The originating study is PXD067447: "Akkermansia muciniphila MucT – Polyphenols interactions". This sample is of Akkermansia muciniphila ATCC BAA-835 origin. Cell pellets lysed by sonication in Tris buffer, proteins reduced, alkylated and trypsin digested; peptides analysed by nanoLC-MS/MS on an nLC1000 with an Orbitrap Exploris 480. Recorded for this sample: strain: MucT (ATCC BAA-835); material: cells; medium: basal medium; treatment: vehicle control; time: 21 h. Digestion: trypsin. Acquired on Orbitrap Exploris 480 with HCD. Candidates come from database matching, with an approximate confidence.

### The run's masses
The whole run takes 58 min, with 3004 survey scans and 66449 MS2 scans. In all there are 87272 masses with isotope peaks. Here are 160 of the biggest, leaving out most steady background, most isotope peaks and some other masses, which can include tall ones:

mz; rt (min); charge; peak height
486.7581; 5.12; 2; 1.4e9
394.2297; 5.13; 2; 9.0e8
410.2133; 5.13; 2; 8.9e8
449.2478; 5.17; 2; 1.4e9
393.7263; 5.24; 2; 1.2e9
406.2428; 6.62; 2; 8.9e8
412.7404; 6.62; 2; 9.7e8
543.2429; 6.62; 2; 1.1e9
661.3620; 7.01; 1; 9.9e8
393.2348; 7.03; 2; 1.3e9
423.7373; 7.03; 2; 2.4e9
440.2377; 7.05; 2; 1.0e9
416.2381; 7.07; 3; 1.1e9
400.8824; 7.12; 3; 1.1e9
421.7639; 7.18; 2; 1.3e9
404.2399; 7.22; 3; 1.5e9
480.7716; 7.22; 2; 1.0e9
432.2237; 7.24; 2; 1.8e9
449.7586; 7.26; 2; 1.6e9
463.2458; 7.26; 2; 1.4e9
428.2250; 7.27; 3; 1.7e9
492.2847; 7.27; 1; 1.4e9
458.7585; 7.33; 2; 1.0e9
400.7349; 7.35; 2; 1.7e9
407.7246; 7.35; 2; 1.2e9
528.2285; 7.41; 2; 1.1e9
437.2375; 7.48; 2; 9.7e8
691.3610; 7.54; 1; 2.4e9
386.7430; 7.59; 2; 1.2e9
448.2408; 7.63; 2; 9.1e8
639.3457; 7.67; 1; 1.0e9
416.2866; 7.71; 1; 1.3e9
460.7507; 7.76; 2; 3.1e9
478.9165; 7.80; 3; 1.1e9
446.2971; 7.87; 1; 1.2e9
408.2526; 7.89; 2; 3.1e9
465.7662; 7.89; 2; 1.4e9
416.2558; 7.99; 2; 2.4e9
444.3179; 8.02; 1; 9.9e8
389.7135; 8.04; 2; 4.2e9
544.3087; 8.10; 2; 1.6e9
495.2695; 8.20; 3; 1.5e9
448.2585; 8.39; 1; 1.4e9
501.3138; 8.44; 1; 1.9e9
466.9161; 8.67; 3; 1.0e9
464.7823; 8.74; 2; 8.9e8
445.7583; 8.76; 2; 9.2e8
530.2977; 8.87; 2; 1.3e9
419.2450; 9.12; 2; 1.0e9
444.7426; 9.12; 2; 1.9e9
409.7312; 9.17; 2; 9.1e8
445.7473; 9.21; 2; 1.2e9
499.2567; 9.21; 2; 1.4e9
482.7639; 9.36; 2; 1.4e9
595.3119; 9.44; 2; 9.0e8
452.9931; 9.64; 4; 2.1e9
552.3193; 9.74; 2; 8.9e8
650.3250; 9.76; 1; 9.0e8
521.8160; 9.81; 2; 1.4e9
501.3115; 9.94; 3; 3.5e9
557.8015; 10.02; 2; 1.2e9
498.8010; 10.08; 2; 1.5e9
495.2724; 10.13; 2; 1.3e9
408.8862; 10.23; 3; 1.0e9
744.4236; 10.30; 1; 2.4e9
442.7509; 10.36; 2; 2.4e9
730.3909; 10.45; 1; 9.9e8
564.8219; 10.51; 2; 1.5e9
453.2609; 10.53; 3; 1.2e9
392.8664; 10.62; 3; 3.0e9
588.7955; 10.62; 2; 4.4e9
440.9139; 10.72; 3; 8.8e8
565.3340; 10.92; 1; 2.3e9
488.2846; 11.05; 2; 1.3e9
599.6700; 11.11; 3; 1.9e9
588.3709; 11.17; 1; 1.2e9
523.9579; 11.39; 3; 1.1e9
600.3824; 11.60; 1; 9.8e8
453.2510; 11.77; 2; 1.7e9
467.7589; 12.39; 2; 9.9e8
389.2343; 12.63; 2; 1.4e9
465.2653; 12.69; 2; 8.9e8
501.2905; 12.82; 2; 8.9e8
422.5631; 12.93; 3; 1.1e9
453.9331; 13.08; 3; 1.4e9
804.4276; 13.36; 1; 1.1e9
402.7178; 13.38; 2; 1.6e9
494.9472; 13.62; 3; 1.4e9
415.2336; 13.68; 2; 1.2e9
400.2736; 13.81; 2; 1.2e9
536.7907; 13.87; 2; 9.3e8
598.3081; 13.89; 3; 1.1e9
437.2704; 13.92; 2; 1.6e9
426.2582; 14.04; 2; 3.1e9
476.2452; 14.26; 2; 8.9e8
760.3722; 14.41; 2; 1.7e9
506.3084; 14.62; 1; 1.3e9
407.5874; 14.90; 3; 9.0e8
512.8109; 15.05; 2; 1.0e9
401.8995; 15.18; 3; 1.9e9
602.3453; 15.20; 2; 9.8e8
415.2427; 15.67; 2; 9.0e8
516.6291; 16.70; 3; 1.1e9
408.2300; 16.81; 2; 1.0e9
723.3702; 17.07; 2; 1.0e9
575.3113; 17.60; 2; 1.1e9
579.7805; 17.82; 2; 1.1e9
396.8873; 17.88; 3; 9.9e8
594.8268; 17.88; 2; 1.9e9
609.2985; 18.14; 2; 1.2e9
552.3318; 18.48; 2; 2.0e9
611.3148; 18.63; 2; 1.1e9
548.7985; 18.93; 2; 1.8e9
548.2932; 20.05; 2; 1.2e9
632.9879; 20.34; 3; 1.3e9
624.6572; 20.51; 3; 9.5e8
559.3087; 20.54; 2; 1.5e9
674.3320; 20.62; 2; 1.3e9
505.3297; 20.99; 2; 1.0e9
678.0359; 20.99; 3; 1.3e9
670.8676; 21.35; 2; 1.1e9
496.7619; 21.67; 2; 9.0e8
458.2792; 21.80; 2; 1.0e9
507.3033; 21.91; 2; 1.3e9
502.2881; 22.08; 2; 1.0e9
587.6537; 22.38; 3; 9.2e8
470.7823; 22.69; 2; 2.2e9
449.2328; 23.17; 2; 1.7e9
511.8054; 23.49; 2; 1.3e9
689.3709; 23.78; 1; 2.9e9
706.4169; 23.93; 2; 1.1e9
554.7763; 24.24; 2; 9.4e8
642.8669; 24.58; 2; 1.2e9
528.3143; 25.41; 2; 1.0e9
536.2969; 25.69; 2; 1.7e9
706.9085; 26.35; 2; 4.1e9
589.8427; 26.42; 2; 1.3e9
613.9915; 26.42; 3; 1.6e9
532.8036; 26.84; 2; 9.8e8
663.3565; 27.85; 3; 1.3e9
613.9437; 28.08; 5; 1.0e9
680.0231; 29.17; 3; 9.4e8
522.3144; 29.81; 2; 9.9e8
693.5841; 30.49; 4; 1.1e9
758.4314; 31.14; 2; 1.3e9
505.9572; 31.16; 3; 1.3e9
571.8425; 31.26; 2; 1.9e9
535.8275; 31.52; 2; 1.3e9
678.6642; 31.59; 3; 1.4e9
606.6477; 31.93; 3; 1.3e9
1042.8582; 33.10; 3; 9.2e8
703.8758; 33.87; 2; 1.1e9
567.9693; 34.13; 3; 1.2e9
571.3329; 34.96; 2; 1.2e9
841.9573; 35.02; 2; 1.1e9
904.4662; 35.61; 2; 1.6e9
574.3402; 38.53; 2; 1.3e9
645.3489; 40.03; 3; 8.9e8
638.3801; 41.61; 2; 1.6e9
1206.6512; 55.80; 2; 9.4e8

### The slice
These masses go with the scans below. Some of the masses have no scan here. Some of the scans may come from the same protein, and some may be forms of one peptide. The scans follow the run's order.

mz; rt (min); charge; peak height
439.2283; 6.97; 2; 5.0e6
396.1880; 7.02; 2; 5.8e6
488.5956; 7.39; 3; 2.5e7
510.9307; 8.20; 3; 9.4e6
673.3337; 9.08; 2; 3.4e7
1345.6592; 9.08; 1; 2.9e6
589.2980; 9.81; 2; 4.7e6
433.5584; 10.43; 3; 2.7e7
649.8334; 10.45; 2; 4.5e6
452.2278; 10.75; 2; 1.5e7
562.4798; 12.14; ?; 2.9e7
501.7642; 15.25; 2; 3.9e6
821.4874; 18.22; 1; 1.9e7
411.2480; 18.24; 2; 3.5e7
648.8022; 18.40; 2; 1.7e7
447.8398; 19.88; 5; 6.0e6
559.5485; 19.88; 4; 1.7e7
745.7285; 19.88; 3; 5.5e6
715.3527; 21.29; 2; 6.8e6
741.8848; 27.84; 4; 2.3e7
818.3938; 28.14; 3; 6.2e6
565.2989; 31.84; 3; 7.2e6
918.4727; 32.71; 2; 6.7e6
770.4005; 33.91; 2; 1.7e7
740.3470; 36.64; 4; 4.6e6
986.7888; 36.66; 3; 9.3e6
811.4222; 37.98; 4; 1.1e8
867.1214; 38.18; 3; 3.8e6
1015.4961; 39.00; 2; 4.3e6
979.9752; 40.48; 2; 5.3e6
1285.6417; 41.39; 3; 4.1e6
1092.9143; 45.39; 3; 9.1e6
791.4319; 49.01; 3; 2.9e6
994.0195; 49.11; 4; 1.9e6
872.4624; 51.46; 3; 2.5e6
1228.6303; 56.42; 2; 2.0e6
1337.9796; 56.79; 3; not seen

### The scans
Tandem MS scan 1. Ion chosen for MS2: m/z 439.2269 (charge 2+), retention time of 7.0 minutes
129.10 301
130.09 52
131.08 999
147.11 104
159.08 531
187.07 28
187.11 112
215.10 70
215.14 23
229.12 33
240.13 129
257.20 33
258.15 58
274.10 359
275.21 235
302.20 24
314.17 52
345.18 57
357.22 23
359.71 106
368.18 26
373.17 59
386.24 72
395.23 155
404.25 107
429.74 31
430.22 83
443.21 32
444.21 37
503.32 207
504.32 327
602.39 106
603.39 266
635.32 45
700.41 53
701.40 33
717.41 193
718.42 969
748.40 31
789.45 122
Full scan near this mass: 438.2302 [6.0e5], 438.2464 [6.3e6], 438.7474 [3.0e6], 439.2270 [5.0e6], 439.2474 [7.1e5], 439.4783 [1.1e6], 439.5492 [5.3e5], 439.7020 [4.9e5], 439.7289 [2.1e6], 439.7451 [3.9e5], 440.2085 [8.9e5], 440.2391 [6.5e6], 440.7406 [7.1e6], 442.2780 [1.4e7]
Assigned peaks: y1-H2O at 129.10 | y1-NH3 at 130.09 | y1 at 147.11 | y2-NH3 at 187.11 | a2 at 215.14 | p-H2O 2+ at 430.22 | y5 at 635.32 | y6 at 748.40
Call: ELC[+71.0371]KEGK
Chance of being right: 35%

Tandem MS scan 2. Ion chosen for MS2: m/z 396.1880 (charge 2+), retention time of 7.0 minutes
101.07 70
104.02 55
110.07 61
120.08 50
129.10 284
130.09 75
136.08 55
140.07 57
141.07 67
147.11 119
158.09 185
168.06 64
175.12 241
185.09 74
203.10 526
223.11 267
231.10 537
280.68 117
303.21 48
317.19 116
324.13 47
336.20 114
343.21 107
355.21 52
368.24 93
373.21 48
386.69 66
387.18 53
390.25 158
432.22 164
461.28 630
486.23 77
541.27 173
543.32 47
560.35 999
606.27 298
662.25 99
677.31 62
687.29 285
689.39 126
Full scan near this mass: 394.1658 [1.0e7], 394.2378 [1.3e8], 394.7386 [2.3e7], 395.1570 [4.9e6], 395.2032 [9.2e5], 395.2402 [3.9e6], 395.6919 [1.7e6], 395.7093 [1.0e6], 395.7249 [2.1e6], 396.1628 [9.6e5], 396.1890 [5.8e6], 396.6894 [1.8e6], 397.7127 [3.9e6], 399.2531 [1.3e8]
Assigned peaks: imm H at 110.07 | y1-H2O at 129.10 | y1-NH3 at 130.09 | imm Y at 136.08 | y1 at 147.11 | a2 at 223.11 | y3 at 355.21 | p-H2O 2+ at 387.18 | y5 at 541.27
Call: SYADHAK
Chance of being right: 90%

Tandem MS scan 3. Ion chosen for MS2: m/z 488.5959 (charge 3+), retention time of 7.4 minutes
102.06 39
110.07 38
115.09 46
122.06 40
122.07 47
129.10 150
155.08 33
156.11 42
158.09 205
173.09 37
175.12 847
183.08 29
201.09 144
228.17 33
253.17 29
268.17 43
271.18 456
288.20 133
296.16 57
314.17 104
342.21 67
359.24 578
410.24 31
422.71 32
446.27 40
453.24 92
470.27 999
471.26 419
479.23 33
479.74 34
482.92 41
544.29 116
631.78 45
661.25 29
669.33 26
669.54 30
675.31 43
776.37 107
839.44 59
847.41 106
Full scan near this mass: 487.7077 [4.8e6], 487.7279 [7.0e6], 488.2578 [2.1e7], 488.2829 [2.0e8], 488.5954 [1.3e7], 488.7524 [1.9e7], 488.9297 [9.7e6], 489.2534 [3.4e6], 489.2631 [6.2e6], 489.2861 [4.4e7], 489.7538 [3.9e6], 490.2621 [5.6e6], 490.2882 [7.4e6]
Assigned peaks: none
Call: unidentified

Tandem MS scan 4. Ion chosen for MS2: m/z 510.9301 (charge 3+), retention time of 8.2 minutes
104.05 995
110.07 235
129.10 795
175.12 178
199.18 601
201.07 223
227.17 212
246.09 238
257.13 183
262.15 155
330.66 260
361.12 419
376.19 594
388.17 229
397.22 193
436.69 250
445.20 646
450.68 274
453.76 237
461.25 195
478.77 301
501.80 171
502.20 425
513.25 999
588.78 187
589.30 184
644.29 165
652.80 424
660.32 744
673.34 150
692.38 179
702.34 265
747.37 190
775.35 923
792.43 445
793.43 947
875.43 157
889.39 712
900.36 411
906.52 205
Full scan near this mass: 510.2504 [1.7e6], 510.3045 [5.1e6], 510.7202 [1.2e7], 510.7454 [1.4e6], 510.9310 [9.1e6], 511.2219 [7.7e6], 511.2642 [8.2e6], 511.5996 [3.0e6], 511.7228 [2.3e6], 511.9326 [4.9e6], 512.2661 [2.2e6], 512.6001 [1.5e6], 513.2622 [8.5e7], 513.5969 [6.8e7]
Assigned peaks: imm H at 110.07 | y1 at 175.12 | y2 at 262.15 | y5 at 461.25 | y7 at 589.30 | y14 2+ at 673.34 | y9 at 747.37 | y10 at 875.43
Call: GKYGHIQGTGAAAGSR
Chance of being right: 90%
Looks chimeric with: MNDFHNSR, charge 2, m/z 510.72; its peaks: b2 at 246.09 | b3 at 361.12 | y3 at 376.19 | y4 at 513.25 | y5 at 660.32 | y6 at 775.35 | y7 at 889.39

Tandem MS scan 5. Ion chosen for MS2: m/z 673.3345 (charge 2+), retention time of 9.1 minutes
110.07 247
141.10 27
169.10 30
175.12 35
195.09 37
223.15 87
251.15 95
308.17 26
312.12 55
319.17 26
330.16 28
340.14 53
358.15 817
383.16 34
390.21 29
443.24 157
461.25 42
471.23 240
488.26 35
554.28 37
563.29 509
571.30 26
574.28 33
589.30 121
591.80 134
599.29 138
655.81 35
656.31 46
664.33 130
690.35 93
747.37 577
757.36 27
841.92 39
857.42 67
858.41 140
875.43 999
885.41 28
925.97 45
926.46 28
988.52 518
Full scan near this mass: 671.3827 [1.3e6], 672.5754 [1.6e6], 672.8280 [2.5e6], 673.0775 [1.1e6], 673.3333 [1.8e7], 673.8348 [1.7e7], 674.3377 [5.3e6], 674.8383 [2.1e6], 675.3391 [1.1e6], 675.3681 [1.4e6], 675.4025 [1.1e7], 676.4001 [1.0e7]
Against scan 4, the neutral mass is about 185.11 Da lighter. Shared peaks include scan 4's y1, y5, y7, y9 and y10.
Assigned peaks: imm H at 110.07 | y1 at 175.12 | GH internal at 195.09 | HI-CO internal at 223.15 | HI internal at 251.15 | GHI internal at 308.17 | y3 at 319.17 | a3 at 330.16 | b3-H2O at 340.14 | b3 at 358.15 | y4 at 390.21 | y5-H2O at 443.24 | y5 at 461.25 | b4 at 471.23 | y12-H2O 2+ at 554.28 | y12 2+ at 563.29 | y7-H2O at 571.30 | y7 at 589.30 | y13 2+ at 591.80 | b5 at 599.29 | b6 at 656.31 | p-H2O 2+ at 664.33 | y8 at 690.35 | y9 at 747.37 | b7 at 757.36 | y10-H2O at 857.42 | y10-NH3 at 858.41 | y10 at 875.43 | b9 at 885.41 | y11 at 988.52
Call: YGHIQGTGAAAGSR
Chance of being right: 99%

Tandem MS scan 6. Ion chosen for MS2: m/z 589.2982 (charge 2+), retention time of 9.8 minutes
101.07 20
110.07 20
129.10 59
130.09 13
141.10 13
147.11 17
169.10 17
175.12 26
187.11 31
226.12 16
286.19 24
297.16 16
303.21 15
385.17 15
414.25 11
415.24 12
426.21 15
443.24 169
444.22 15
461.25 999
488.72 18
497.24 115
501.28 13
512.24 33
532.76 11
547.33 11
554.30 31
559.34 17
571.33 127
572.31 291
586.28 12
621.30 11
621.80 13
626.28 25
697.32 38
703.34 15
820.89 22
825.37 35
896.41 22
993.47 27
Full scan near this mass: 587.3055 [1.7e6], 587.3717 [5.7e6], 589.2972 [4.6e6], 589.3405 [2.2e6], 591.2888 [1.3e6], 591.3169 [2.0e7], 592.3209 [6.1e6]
Assigned peaks: imm Q at 101.07 | imm H at 110.07 | y1 at 175.12 | y9-NH3 2+ at 488.72 | y9 2+ at 497.24 | y4 at 512.24 | y10 2+ at 532.76 | y5 at 626.28 | y6 at 697.32 | y7 at 825.37 | y8 at 896.41 | y9 at 993.47
Call: LAPAQANPCHR
Chance of being right: 99%

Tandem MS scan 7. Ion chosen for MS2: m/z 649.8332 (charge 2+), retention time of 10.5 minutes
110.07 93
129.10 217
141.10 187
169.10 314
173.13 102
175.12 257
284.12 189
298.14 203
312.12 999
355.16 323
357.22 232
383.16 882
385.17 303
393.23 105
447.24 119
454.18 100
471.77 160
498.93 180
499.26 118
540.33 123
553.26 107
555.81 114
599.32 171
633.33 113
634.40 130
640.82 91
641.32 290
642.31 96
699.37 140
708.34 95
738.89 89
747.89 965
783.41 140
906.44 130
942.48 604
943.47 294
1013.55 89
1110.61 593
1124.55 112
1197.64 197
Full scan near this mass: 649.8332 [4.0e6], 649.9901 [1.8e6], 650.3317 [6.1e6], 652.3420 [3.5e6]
Assigned peaks: imm H at 110.07 | a2 at 173.13 | y1 at 175.12 | b3 at 357.22 | y3 at 393.23 | p-NH3 2+ at 641.32 | y6 at 708.34 | b8 at 906.44 | b10 at 1124.55
Call: SLRPHGEEFAR
Chance of being right: 90%

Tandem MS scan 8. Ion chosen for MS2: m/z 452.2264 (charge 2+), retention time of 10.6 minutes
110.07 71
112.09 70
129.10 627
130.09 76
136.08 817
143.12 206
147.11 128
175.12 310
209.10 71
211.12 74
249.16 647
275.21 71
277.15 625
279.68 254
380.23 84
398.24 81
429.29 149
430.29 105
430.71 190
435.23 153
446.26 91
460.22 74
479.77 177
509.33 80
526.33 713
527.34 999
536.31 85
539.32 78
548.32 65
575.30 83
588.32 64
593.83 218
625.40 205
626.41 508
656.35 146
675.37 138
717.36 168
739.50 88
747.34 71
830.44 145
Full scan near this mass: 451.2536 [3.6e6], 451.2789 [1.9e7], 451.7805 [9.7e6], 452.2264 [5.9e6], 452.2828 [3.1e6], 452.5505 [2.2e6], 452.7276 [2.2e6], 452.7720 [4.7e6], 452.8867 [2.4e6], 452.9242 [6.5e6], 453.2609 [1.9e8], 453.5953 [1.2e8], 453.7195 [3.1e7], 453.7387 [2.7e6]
Assigned peaks: y1-H2O at 129.10 | y1-NH3 at 130.09 | y1 at 147.11 | y4 at 446.26 | y5 at 575.30 | y7 at 717.36
Call: EGAAEALDK
Chance of being right: 90%

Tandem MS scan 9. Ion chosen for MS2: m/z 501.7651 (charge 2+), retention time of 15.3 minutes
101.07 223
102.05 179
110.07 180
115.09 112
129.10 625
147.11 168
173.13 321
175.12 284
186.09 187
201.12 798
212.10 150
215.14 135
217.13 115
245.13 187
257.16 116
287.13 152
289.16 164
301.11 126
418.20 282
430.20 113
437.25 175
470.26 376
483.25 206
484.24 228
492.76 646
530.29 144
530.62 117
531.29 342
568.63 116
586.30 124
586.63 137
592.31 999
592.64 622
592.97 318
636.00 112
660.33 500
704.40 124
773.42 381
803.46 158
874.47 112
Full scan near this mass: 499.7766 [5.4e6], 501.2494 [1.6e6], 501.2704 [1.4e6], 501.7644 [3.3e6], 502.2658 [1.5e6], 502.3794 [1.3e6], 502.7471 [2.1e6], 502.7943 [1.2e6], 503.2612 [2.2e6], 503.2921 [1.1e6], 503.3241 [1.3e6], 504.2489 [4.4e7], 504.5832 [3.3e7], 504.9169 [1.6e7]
Assigned peaks: a1 at 101.07 | imm E at 102.05 | y1 at 175.12 | b2-H2O at 212.10 | y3 at 289.16 | y4 at 418.20 | p-H2O 2+ at 492.76 | y5 at 531.29 | y6 at 660.33 | y7 at 773.42 | y8 at 874.47
Call: QTIEIEGGR
Chance of being right: 99%

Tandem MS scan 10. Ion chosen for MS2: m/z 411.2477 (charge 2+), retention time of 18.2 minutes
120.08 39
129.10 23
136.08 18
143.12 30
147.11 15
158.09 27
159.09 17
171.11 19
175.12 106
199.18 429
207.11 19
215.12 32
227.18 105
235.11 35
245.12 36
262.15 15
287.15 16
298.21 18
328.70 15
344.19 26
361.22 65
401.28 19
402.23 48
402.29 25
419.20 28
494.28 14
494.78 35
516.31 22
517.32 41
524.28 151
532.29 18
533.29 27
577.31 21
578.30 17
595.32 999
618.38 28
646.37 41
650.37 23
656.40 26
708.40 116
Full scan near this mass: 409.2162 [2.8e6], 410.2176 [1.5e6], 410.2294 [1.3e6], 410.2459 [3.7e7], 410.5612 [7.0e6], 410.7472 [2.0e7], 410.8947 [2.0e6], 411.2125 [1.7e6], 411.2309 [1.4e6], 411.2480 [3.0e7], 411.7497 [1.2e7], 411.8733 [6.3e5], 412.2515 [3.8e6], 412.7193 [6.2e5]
Assigned peaks: imm Y at 136.08 | y1-NH3 at 158.09 | y1 at 175.12 | a2 at 199.18 | AY-CO internal at 207.11 | b2 at 227.18 | AY internal at 235.11 | y2-NH3 at 245.12 | y2 at 262.15 | b3 at 298.21 | y3-NH3 at 344.19 | y3 at 361.22 | y4 at 524.28 | y5-H2O at 577.31 | y5-NH3 at 578.30 | y5 at 595.32 | y6 at 708.40
Call: LIAYVSR
Chance of being right: 99%

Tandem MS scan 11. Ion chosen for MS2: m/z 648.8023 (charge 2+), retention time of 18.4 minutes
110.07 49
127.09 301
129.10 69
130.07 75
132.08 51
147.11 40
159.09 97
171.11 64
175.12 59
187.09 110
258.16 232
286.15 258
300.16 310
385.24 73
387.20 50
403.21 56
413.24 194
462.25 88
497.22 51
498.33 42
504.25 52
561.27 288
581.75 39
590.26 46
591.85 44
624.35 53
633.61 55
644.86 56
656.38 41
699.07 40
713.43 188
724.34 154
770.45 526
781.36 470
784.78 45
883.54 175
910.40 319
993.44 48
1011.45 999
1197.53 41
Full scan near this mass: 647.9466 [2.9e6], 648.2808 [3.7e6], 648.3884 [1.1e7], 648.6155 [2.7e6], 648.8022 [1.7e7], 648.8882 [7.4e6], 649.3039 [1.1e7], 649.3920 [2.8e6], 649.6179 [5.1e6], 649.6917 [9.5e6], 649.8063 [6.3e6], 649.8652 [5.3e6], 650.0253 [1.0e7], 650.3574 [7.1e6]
Assigned peaks: imm W at 159.09 | y1 at 175.12 | a2 at 258.16 | b2 at 286.15 | b3 at 387.20 | y4 at 403.21 | y10-H2O 2+ at 497.22 | y5 at 504.25 | y6 at 561.27 | y11-H2O 2+ at 590.26 | y7 at 724.34 | y8 at 781.36 | y9 at 910.40 | y10-H2O at 993.44 | y10 at 1011.45 | y11 at 1197.53
Call: VWTEGYGTGNGR
Chance of being right: 99%

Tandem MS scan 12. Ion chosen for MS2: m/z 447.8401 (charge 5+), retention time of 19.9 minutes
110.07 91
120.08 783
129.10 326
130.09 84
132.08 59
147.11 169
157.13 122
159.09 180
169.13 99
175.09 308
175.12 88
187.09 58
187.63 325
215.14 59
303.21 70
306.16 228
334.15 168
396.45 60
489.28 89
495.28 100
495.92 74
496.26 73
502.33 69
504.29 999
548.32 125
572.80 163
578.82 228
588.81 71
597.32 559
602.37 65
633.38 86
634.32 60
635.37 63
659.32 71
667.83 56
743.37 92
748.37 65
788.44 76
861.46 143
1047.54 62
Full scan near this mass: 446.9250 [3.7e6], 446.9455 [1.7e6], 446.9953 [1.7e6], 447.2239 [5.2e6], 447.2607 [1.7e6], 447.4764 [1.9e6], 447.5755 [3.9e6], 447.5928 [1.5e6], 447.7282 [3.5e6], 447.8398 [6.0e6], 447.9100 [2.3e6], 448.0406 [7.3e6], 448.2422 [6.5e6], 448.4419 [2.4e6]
Assigned peaks: imm H at 110.07 | imm W at 159.09 | y1 at 175.12 | y3 2+ at 187.63 | y2 at 303.21 | y4 at 489.28 | y5 at 602.37 | b11-NH3 2+ at 659.32 | b11 2+ at 667.83 | y6 at 788.44
Call: KLEPQTHAYHEIWLDAKR
Chance of being right: 90%

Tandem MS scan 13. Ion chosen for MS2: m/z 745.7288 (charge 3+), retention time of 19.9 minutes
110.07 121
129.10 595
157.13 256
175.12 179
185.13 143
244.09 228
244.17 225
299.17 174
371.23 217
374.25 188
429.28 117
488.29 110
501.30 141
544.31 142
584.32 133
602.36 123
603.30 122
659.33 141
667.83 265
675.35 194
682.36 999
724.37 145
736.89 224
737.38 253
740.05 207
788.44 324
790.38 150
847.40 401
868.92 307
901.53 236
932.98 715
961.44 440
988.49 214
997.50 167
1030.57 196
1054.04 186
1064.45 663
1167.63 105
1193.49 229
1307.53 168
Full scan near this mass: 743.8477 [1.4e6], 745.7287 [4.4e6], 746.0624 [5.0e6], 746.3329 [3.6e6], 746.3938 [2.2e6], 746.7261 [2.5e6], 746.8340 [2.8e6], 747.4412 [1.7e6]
The same neutral mass as scan 12, at another charge and at about the same time. Shared peaks include scan 12's b11 2+, y1, y5 and y6.
Assigned peaks: imm H at 110.07 | y1 at 175.12 | b3 at 371.23 | y3 at 374.25 | y9 2+ at 584.32 | y5 at 602.36 | b11 2+ at 667.83 | b12 2+ at 724.37 | p-NH3 3+ at 740.05 | y6 at 788.44 | y7 at 901.53 | y15 2+ at 932.98 | y16-H2O 2+ at 988.49 | y16 2+ at 997.50 | y8 at 1030.57 | y17 2+ at 1054.04 | y9 at 1167.63
Call: KLEPQTHAYHEIWLDAKR
Chance of being right: 99%

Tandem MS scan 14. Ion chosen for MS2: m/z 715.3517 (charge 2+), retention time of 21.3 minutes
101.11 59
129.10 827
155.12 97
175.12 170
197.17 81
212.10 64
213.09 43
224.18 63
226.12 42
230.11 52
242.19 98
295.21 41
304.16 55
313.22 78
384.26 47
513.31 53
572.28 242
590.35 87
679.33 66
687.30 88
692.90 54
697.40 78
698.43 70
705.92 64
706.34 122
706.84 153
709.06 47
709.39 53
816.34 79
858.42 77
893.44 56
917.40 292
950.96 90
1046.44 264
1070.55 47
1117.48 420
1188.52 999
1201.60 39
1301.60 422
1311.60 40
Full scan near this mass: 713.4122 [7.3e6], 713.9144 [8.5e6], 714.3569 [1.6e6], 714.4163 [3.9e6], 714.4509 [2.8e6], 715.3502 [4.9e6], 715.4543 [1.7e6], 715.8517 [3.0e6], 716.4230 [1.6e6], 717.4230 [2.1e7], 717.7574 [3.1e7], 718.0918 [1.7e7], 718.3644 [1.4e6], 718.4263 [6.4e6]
Assigned peaks: a1 at 101.11 | y1 at 175.12 | b2-H2O at 224.18 | b2 at 242.19 | b3-H2O at 295.21 | b3 at 313.22 | b4 at 384.26 | b5 at 513.31 | y4 at 572.28 | y5 at 687.30 | p-H2O 2+ at 706.34 | p-NH3 2+ at 706.84 | b8 at 858.42 | y7 at 917.40 | y8 at 1046.44 | y9 at 1117.48 | y10 at 1188.52 | y11 at 1301.60
Call: KLAAETEDYFSR
Chance of being right: 99%

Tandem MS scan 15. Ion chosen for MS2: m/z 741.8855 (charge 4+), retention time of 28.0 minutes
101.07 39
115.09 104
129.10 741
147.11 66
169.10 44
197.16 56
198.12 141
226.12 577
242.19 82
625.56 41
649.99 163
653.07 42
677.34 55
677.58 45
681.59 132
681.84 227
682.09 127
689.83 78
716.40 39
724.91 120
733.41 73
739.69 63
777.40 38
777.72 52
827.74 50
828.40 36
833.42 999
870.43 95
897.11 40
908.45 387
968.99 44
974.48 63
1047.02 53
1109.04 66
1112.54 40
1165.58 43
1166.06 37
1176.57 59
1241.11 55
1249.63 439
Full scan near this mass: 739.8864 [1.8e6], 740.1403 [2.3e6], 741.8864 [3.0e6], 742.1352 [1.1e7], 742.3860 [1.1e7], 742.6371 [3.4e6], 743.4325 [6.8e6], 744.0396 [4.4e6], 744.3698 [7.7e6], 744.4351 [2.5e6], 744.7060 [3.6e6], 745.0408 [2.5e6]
Assigned peaks: imm Q at 101.07 | y1-H2O at 129.10 | y1 at 147.11 | PA internal at 169.10 | PQ-CO internal at 198.12 | PQ internal at 226.12 | b2 at 242.19 | y15 3+ at 649.99 | y23 4+ at 681.59 | y23 4+ isotope at 681.84 | y23 4+ 2nd isotope at 682.09 | y10 2+ at 689.83 | y18 3+ at 739.69 | y21 3+ at 833.42 | y23 3+ at 908.45 | y15 2+ at 974.48 | y18 2+ at 1109.04 | y19 2+ at 1165.58 | y21-NH3 2+ at 1241.11 | y21 2+ at 1249.63
Call: KIPQPAIGPDGRVQEWRQPFEEMQK
Chance of being right: 90%

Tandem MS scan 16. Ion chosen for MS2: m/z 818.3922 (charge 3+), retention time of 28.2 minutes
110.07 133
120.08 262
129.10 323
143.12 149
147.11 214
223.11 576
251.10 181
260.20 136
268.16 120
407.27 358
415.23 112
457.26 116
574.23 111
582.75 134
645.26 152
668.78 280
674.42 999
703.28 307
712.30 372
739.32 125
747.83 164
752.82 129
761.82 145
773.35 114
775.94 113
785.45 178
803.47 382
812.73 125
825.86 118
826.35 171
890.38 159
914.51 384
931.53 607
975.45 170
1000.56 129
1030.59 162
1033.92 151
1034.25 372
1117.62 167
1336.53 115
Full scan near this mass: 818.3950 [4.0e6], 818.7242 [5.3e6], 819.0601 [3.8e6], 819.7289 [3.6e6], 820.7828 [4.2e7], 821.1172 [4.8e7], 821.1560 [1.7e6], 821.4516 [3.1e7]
Assigned peaks: imm H at 110.07 | imm F at 120.08 | y1-H2O at 129.10 | y1 at 147.11 | a2 at 223.11 | b2 at 251.10 | y2 at 260.20 | PAV internal at 268.16 | y3 at 407.27 | PAVF internal at 415.23 | y8-H2O 2+ at 457.26 | b5 at 574.23 | b10 2+ at 582.75 | b6 at 645.26 | b12 2+ at 668.78 | y6 at 674.42 | b13-H2O 2+ at 703.28 | b13 2+ at 712.30 | b14-H2O 2+ at 752.82 | b14 2+ at 761.82 | b7 at 773.35 | y7-H2O at 785.45 | y7 at 803.47 | b15 2+ at 825.86 | b16 2+ at 890.38 | y8-NH3 at 914.51 | y8 at 931.53 | y9 at 1030.59 | y10 at 1117.62 | b12 at 1336.53
Call: SYADHAKEFDGDSVQEPAVFLK
Chance of being right: 99%

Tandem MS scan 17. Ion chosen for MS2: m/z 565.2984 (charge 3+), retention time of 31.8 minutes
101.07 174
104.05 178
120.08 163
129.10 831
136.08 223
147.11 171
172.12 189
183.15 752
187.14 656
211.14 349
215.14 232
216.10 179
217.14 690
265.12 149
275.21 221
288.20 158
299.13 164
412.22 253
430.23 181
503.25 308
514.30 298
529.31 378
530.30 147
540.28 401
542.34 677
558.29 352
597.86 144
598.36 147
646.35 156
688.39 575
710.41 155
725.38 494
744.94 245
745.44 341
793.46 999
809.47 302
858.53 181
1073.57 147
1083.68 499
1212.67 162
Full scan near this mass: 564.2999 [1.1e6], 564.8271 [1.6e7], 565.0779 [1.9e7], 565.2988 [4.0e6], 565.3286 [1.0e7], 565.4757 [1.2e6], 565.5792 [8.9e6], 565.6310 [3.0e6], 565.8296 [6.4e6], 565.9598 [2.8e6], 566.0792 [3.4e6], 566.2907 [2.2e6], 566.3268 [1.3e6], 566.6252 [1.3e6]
Assigned peaks: imm M at 104.05 | imm F at 120.08 | a2 at 217.14 | y2 at 288.20 | y4 at 514.30 | y11 2+ at 646.35 | y13 2+ at 725.38 | y9 at 1073.57
Call: MISAFANSMKVPELR
Chance of being right: 90%
Looks chimeric with: TLQSGAIPIYEPKLEELVKK, charge 4, m/z 564.83; its peaks: y1 at 147.11 | b2 at 215.14 | y2 at 275.21 | b4 at 430.23 | b6 at 558.29 | y6 at 745.44 | y7 at 858.53 | y9 at 1083.68

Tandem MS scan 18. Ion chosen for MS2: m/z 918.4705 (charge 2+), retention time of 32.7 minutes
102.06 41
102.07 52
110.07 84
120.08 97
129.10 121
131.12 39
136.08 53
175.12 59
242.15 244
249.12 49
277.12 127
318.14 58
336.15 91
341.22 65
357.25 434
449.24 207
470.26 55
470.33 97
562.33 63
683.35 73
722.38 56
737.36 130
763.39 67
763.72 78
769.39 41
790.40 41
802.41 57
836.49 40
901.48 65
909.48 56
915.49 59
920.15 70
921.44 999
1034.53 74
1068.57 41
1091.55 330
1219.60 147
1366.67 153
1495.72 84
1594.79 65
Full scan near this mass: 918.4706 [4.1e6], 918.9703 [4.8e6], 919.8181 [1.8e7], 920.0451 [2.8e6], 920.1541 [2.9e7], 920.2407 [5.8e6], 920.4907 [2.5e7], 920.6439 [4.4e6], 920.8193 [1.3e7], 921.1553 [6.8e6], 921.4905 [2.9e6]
Assigned peaks: imm E at 102.06 | imm F at 120.08 | imm Y at 136.08 | y1 at 175.12 | b2 at 242.15 | EF-CO internal at 249.12 | EF internal at 277.12 | b3 at 341.22 | b4 at 470.26 | y6 at 737.36 | b7 at 802.41 | b8 at 915.49 | y8 at 921.44 | y9 at 1034.53 | y10 at 1091.55 | y11 at 1219.60 | y12 at 1366.67 | y13 at 1495.72 | y14 at 1594.79
Call: LQVEFQGLPSPSSYQR
Chance of being right: 99%

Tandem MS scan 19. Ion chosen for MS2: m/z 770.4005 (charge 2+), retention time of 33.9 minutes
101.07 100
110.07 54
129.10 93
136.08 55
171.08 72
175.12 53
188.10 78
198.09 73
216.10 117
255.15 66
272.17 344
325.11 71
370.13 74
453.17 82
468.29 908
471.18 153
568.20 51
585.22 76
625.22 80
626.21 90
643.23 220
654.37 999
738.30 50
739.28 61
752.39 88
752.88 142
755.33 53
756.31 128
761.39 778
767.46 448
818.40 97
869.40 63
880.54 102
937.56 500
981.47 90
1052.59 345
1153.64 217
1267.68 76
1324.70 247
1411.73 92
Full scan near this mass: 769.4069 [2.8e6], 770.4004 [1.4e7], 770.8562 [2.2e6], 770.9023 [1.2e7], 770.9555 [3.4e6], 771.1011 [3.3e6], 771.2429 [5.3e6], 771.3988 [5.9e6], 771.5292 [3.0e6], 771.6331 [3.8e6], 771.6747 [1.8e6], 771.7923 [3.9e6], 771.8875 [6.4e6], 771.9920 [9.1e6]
Assigned peaks: a1 at 101.07 | y1 at 175.12 | a2 at 188.10 | b2-H2O at 198.09 | b2 at 216.10 | y2-NH3 at 255.15 | y2 at 272.17 | b4-NH3 at 370.13 | y4 at 468.29 | b5-NH3 at 471.18 | b6-H2O at 585.22 | b7-NH3 at 643.23 | y5 at 654.37 | b8-H2O at 755.33 | b8-NH3 at 756.31 | p-H2O 2+ at 761.39 | y6 at 767.46 | b9-NH3 at 869.40 | y7 at 880.54 | y8 at 937.56 | y9 at 1052.59 | y10 at 1153.64 | y11 at 1267.68 | y12 at 1324.70 | y13 at 1411.73
Call: QSGNTDGLIWPVPR
Chance of being right: 99%

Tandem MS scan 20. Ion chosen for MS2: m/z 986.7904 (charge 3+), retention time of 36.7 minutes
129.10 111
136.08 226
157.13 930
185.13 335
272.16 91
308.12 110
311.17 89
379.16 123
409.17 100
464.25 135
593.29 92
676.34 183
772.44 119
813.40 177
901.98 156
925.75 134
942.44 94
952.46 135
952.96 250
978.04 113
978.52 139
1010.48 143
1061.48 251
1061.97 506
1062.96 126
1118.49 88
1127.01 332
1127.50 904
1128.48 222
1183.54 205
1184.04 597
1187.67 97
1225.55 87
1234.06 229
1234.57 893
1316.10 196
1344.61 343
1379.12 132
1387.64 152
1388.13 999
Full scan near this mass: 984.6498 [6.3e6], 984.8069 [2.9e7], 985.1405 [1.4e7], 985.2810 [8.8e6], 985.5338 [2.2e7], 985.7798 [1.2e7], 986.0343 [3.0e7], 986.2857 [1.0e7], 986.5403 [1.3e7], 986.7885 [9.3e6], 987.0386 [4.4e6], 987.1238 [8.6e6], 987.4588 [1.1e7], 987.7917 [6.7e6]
Assigned peaks: y1-H2O at 129.10 | imm Y at 136.08 | a2 at 157.13 | b2 at 185.13 | b3 at 272.16 | SGY internal at 308.12 | b4-H2O at 311.17 | SGYT internal at 409.17 | b6 at 593.29 | y6 at 676.34 | y7 at 813.40 | y8 at 942.44 | y16 2+ at 952.46 | y16 2+ isotope at 952.96 | y18 2+ at 1061.48 | y19-NH3 2+ at 1118.49 | y19 2+ at 1127.01 | y20 2+ at 1183.54 | y21-NH3 2+ at 1225.55 | y21 2+ at 1234.06
Call: AISGYTLMCDYSERANQLEHGGQWTK
Chance of being right: 90%

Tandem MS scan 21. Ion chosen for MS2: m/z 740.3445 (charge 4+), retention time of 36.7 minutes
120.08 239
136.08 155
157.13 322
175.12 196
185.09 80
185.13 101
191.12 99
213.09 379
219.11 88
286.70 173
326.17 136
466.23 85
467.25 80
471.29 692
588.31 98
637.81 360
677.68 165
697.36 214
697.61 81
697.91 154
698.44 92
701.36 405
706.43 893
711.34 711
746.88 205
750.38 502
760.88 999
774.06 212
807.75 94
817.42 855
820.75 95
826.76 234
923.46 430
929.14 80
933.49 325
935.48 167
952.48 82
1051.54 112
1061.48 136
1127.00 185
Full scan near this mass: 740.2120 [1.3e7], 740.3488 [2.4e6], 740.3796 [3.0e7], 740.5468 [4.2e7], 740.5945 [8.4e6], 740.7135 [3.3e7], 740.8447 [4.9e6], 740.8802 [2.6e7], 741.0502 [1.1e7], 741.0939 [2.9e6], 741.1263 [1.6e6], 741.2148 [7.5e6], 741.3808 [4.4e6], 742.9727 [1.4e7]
Same neutral mass as scan 20, at another charge and at about the same time. The peaks in common include that scan's b2, y18 2+ and y19 2+.
Assigned peaks: imm Y at 136.08 | a2 at 157.13 | b2 at 185.13 | y18 2+ at 1061.48 | y19 2+ at 1127.00
Call: AISGYTLMCDYSERANQLEHGGQWTK
Chance of being right: 60%

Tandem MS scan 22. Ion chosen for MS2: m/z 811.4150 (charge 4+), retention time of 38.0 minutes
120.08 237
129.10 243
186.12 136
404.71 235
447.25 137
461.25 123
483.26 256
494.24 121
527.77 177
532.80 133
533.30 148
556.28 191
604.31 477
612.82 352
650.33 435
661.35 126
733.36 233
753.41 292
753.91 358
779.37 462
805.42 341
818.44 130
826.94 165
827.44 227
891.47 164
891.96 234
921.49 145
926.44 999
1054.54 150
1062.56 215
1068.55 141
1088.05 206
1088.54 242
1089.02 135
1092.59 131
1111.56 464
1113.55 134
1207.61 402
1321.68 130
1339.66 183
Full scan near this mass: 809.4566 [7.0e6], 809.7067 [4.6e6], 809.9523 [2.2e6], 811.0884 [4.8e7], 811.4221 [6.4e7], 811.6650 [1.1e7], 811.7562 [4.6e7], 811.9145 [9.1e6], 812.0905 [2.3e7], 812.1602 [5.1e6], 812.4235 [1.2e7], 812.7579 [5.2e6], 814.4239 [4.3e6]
Assigned peaks: imm F at 120.08 | y1-H2O at 129.10 | b7 2+ at 404.71 | b8 2+ at 461.25 | y8 2+ at 483.26 | y7-H2O at 818.44 | b8 at 921.49 | y9 at 1062.56 | b9 at 1068.55 | y19 2+ at 1088.05
Call: HISHLYGLFPGTEWDVLNTPEYAEAVRK
Chance of being right: 60%
Looks chimeric with: RFEKGDIFVDLGKFEGVMTSR, charge 3, m/z 811.09; its peaks: y4 at 494.24 | y6 at 650.33 | b6 at 733.36 | y7 at 779.37 | y8 at 926.44 | y9 at 1054.54 | b9 at 1092.59 | y10 at 1111.56 | b10 at 1207.61 | y12 at 1339.66

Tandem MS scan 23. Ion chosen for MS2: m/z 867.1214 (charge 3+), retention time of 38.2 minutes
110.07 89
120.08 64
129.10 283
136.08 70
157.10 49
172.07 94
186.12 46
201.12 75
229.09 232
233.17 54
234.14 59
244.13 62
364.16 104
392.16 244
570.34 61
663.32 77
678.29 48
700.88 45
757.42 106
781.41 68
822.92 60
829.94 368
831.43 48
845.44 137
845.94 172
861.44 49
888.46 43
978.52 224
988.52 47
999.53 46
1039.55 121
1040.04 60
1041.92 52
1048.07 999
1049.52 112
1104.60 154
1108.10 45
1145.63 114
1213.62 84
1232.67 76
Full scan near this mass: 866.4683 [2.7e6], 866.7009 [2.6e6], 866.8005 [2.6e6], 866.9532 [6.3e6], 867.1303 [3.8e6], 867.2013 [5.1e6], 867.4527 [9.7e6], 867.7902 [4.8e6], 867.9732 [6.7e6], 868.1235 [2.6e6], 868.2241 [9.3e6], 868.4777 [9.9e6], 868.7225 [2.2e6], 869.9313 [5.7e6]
Assigned peaks: imm F at 120.08 | imm Y at 136.08 | b2 at 172.07 | b3 at 229.09 | a4 at 364.16 | b4 at 392.16 | y5 at 663.32 | p-NH3 3+ at 861.44 | y18 2+ at 999.53 | y19-NH3 2+ at 1039.55 | y19 2+ at 1048.07 | y20 2+ at 1104.60
Call: NGGYIPGIRPGPPTALFLDQTMQR
Chance of being right: 90%

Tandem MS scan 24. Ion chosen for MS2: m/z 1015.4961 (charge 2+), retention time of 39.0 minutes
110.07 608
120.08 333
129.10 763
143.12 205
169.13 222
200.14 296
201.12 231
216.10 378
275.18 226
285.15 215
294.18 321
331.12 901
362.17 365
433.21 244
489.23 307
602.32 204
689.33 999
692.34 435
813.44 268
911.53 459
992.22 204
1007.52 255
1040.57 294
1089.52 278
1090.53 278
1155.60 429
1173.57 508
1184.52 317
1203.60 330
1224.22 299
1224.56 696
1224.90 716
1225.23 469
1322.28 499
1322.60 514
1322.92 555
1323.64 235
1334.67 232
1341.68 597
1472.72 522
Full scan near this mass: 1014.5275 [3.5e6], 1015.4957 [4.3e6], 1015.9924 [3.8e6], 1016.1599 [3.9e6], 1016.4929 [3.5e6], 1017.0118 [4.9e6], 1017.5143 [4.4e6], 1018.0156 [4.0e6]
Assigned peaks: none
Call: not identified

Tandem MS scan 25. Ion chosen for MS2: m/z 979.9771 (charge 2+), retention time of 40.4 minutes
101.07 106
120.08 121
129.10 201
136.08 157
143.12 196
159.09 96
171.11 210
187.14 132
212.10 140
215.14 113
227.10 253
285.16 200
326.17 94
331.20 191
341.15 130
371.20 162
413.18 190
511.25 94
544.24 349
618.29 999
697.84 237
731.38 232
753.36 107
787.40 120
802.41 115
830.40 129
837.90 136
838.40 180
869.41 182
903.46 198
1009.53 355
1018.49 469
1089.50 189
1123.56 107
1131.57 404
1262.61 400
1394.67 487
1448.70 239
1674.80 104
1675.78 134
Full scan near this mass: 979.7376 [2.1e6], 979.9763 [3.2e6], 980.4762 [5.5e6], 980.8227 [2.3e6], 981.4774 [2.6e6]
Assigned peaks: y1-H2O at 129.10 | a2 at 143.12 | imm W at 159.09 | b2 at 171.11 | NP internal at 212.10 | PE internal at 227.10 | b3 at 285.16 | y3 at 331.20 | NPE internal at 341.15 | PEW internal at 413.18 | b5 at 511.25 | y6 at 618.29 | y7 at 731.38 | y8 at 802.41 | y15 2+ at 837.90 | y15 2+ isotope at 838.40 | y9 at 903.46 | y10 at 1018.49 | y11 at 1131.57 | y12 at 1262.61 | y13 at 1448.70 | y15 at 1674.80
Call: AVNPEWMIDTALPCSPSK
Chance of being right: 99%

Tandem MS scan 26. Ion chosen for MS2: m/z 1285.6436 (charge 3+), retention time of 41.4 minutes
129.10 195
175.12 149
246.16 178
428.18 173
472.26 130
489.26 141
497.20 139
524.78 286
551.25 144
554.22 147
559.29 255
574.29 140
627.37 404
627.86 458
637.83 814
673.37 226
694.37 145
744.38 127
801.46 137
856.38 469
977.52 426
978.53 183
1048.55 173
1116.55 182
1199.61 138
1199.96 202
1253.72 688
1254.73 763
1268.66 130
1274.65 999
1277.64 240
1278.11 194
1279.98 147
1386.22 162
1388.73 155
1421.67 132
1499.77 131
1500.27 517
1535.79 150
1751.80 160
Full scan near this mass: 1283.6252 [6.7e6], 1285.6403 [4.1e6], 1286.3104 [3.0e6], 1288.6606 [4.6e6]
Assigned peaks: y1 at 175.12 | b5 at 551.25 | y5 at 574.29 | y11 2+ at 627.37 | y11 2+ isotope at 627.86 | y6 at 673.37 | y7 at 801.46 | b8 at 856.38 | y11 at 1253.72 | y11 isotope at 1254.73 | y29 2+ at 1499.77 | y29 2+ isotope at 1500.27
Call: GKSYDSFAPMGPTFISADELGDGSGIPLELKVNGEVR via the M+1 peak
Chance of being right: 45%
Alternative assignments: GKSYDSFAPM[+15.9949]GPTFISADELGDGAGIPLELKVNGEVR via the M+1 peak [15%]

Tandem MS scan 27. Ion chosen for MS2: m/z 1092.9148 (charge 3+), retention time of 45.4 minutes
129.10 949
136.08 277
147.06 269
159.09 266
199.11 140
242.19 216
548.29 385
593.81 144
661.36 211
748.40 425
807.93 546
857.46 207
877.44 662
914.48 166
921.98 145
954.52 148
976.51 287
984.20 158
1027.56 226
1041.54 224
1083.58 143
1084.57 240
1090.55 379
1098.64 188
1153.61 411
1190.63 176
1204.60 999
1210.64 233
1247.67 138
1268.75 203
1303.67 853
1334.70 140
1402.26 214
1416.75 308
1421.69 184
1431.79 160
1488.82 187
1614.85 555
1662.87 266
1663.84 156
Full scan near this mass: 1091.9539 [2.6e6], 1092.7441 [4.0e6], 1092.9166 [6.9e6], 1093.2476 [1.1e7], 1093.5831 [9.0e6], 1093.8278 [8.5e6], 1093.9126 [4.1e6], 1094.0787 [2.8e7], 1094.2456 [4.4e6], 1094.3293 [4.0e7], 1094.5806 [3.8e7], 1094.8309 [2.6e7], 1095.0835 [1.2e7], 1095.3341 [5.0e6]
Assigned peaks: none
Call: not identified

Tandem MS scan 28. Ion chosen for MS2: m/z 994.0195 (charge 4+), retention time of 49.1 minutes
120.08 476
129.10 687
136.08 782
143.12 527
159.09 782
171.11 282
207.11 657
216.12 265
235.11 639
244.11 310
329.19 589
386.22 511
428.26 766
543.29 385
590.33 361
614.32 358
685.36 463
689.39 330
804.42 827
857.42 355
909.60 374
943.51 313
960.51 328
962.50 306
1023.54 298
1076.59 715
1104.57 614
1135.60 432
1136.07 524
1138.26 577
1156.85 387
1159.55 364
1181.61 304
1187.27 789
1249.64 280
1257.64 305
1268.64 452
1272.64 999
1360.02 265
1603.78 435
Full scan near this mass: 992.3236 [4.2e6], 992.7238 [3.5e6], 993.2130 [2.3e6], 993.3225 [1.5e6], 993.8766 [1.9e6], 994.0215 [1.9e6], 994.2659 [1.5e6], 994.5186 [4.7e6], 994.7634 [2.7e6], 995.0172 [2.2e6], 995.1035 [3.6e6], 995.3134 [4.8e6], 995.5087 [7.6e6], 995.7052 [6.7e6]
Assigned peaks: imm F at 120.08 | a2 at 143.12 | imm W at 159.09 | b2 at 171.11 | FS-CO internal at 207.11 | GW-CO internal at 216.12 | FS internal at 235.11 | GW internal at 244.11 | y3 at 329.19 | y4 at 428.26 | y5 at 543.29 | y6 at 614.32 | y7 at 685.36 | y9 at 857.42 | y29 3+ at 1023.54 | y31 3+ at 1104.57 | y22 2+ at 1135.60 | y32 3+ at 1138.26 | y12 at 1159.55 | y33 3+ at 1187.27 | y24 2+ at 1257.64 | y13 at 1272.64 | y16 at 1603.78
Call: GLGWFTNELATRLPFPLQEAKPFSLSTNGDAADVPGR
Chance of being right: 90%

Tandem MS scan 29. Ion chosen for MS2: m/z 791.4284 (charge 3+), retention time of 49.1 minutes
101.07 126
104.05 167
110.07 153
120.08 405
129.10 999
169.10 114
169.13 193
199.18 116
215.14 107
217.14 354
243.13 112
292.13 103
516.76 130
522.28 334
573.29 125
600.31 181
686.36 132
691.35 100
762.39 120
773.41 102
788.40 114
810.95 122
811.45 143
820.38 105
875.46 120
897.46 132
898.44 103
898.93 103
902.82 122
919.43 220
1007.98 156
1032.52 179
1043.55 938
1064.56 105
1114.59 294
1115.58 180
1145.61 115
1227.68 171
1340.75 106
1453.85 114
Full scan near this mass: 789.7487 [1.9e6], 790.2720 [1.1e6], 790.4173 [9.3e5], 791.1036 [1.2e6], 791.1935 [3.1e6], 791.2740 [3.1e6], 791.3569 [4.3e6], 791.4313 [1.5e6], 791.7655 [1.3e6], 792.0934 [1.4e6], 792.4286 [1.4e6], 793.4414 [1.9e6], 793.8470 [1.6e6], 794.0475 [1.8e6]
Assigned peaks: imm Q at 101.07 | imm M at 104.05 | imm F at 120.08 | y1-H2O at 129.10 | AP internal at 169.10 | a2 at 217.14 | y9 2+ at 522.28 | y5 at 691.35 | y6 at 762.39 | b7 at 820.38 | y7 at 875.46 | b8 at 919.43 | b9 at 1032.52 | y9 at 1043.55 | y19 2+ at 1064.56 | y10 at 1114.59 | b10 at 1145.61 | y11 at 1227.68 | y12 at 1340.75 | y13 at 1453.85
Call: IMQDGFQVILLAPALADDWKK
Chance of being right: 99%

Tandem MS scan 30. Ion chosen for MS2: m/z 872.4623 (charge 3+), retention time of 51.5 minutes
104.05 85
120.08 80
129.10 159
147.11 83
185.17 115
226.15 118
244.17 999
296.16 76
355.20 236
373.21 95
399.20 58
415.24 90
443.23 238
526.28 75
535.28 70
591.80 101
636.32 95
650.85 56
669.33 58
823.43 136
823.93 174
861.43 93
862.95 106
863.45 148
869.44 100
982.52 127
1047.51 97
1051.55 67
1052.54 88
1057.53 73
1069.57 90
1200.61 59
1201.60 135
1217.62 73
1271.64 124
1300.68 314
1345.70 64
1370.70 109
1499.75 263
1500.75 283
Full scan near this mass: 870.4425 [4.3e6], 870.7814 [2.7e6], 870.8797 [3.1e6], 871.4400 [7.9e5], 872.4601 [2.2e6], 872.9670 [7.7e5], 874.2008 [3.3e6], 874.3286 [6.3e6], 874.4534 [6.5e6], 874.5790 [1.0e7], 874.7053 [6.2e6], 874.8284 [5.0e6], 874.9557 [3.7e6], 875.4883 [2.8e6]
Assigned peaks: a2 at 185.17 | y7 at 861.43 | y8 at 1047.51 | y10-NH3 at 1200.61 | y20 2+ at 1201.60 | y10 at 1217.62
Call: LVDELESQLKELGLWDEEISIR via the M+1 peak
Chance of being right: 60%

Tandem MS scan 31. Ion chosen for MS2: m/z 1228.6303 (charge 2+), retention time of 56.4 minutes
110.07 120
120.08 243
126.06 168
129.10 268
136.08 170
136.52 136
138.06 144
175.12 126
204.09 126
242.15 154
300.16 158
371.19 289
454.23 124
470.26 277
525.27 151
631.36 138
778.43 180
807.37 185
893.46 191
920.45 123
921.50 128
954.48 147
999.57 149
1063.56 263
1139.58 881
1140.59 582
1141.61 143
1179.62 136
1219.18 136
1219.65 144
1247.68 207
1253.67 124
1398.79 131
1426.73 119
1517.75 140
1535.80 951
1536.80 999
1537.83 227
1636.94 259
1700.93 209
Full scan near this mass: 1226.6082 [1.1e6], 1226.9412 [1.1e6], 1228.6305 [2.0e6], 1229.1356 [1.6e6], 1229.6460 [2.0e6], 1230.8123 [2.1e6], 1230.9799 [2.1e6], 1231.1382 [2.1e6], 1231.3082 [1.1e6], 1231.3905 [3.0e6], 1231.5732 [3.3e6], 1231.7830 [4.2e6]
Assigned peaks: imm F at 120.08 | imm Y at 136.08 | y1 at 175.12 | b3 at 300.16 | b4 at 371.19 | b5 at 470.26 | b8 at 807.37 | b9 at 920.45 | y10 at 1139.58 | y13 at 1535.80 | y13 isotope at 1536.80
Call: ADIAVFSCLPWIPFTQVASAYR via the M+1 peak
Chance of being right: 90%

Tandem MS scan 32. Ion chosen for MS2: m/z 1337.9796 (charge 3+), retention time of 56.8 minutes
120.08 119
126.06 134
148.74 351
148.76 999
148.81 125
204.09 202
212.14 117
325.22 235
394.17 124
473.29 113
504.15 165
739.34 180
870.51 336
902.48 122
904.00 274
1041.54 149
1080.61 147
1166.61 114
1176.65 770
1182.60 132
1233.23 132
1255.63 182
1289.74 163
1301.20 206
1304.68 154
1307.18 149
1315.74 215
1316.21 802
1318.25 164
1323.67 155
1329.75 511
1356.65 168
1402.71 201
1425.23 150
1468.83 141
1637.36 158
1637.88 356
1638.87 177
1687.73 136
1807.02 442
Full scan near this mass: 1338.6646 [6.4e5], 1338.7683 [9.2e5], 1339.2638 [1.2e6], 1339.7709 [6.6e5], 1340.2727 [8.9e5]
Assigned peaks: none
Call: unidentified

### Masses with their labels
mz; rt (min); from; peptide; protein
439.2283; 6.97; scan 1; ELC[+71.0371]KEGK (only a guess); Glycoside hydrolase family 95 (B2UM81), if the peptide is right
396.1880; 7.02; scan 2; SYADHAK; 5-oxopent-3-ene-1,2,5-tricarboxylate decarboxylase (B2ULC0)
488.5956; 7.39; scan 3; not assigned; -
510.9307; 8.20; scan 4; GKYGHIQGTGAAAGSR; secY
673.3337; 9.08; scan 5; YGHIQGTGAAAGSR; secY
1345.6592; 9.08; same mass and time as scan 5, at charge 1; YGHIQGTGAAAGSR; secY
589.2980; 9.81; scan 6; LAPAQANPCHR; Chloramphenicol acetyltransferase (B2UMW6)
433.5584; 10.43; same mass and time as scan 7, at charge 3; SLRPHGEEFAR; Glycoside hydrolase family 95 (B2UM81)
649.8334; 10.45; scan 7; SLRPHGEEFAR; Glycoside hydrolase family 95 (B2UM81)
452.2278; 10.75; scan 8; EGAAEALDK; Glycoside hydrolase family 95 (B2UM81)
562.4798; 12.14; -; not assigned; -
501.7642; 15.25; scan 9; QTIEIEGGR; Sulfite reductase (NADPH) (B2URN3)
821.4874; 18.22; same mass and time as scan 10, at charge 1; LIAYVSR; 5-oxopent-3-ene-1,2,5-tricarboxylate decarboxylase (B2ULC0)
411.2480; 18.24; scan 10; LIAYVSR; 5-oxopent-3-ene-1,2,5-tricarboxylate decarboxylase (B2ULC0)
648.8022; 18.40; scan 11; VWTEGYGTGNGR; Glycoside hydrolase family 95 (B2UM81)
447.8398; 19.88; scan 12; KLEPQTHAYHEIWLDAKR; Sulfite reductase (NADPH) (B2URN3)
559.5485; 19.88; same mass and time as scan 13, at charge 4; KLEPQTHAYHEIWLDAKR; Sulfite reductase (NADPH) (B2URN3)
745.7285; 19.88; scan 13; KLEPQTHAYHEIWLDAKR; Sulfite reductase (NADPH) (B2URN3)
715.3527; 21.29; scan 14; KLAAETEDYFSR; Glycoside hydrolase family 95 (B2UM81)
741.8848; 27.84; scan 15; KIPQPAIGPDGRVQEWRQPFEEMQK; Glycoside hydrolase family 95 (B2UM81)
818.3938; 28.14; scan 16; SYADHAKEFDGDSVQEPAVFLK; 5-oxopent-3-ene-1,2,5-tricarboxylate decarboxylase (B2ULC0)
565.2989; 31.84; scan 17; MISAFANSMKVPELR; secY
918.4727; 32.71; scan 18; LQVEFQGLPSPSSYQR; Glycoside hydrolase family 95 (B2UM81)
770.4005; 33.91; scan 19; QSGNTDGLIWPVPR; 5-oxopent-3-ene-1,2,5-tricarboxylate decarboxylase (B2ULC0)
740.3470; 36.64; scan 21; AISGYTLMCDYSERANQLEHGGQWTK (uncertain); 5-oxopent-3-ene-1,2,5-tricarboxylate decarboxylase (B2ULC0), if the peptide is right
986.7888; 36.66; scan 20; AISGYTLMCDYSERANQLEHGGQWTK; 5-oxopent-3-ene-1,2,5-tricarboxylate decarboxylase (B2ULC0)
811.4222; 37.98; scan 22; HISHLYGLFPGTEWDVLNTPEYAEAVRK (uncertain); Glycoside hydrolase family 95 (B2UM81), if the peptide is right
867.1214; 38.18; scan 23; NGGYIPGIRPGPPTALFLDQTMQR; secY
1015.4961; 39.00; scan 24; not assigned; -
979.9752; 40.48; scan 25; AVNPEWMIDTALPCSPSK; 5-oxopent-3-ene-1,2,5-tricarboxylate decarboxylase (B2ULC0)
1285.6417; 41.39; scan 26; GKSYDSFAPMGPTFISADELGDGSGIPLELKVNGEVR via the M+1 peak (only a guess); 5-oxopent-3-ene-1,2,5-tricarboxylate decarboxylase (B2ULC0), if the peptide is right
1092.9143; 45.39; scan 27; not assigned; -
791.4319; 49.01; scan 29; IMQDGFQVILLAPALADDWKK; Glycoside hydrolase family 95 (B2UM81)
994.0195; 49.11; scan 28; GLGWFTNELATRLPFPLQEAKPFSLSTNGDAADVPGR; Sulfite reductase (NADPH) (B2URN3)
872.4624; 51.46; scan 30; LVDELESQLKELGLWDEEISIR via the M+1 peak (uncertain); Sulfite reductase (NADPH) (B2URN3), if the peptide is right
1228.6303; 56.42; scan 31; ADIAVFSCLPWIPFTQVASAYR via the M+1 peak; Chloramphenicol acetyltransferase (B2UMW6)
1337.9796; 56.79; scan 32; not assigned; -

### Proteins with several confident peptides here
- Scans 2, 10, 16, 19, 20 and 25: 6 peptides of 5-oxopent-3-ene-1,2,5-tricarboxylate decarboxylase (Amuc_0064, B2ULC0). These scans cover residues 64-81, 88-109, 155-180 and 218-238 of its 292 residues. Scans 21 and 26 may belong here too.
- Scans 4, 5, 17 and 23: 4 peptides of Protein translocase subunit SecY (secY, B2UQN0). These scans cover residues 1-15, 366-389 and 461-476 of its 500 residues.
- Scans 6 and 31: 2 peptides of Chloramphenicol acetyltransferase (Amuc_0333, B2UMW6). These scans cover residues 122-154 of its 211 residues.
- Scans 7, 8, 11, 14, 15, 18 and 29: 7 peptides of Glycoside hydrolase family 95 (Amuc_0186, B2UM81). These scans cover residues 39-50, 81-89, 126-141, 290-301, 410-420, 568-592 and 705-725 of its 788 residues. Scans 1 and 22 may belong here too.
- Scans 9, 12, 13 and 28: 3 peptides of Sulfite reductase (NADPH) (Amuc_1294, B2URN3). These scans cover residues 170-187 and 306-351 of its 546 residues. Scan 30 may belong here too.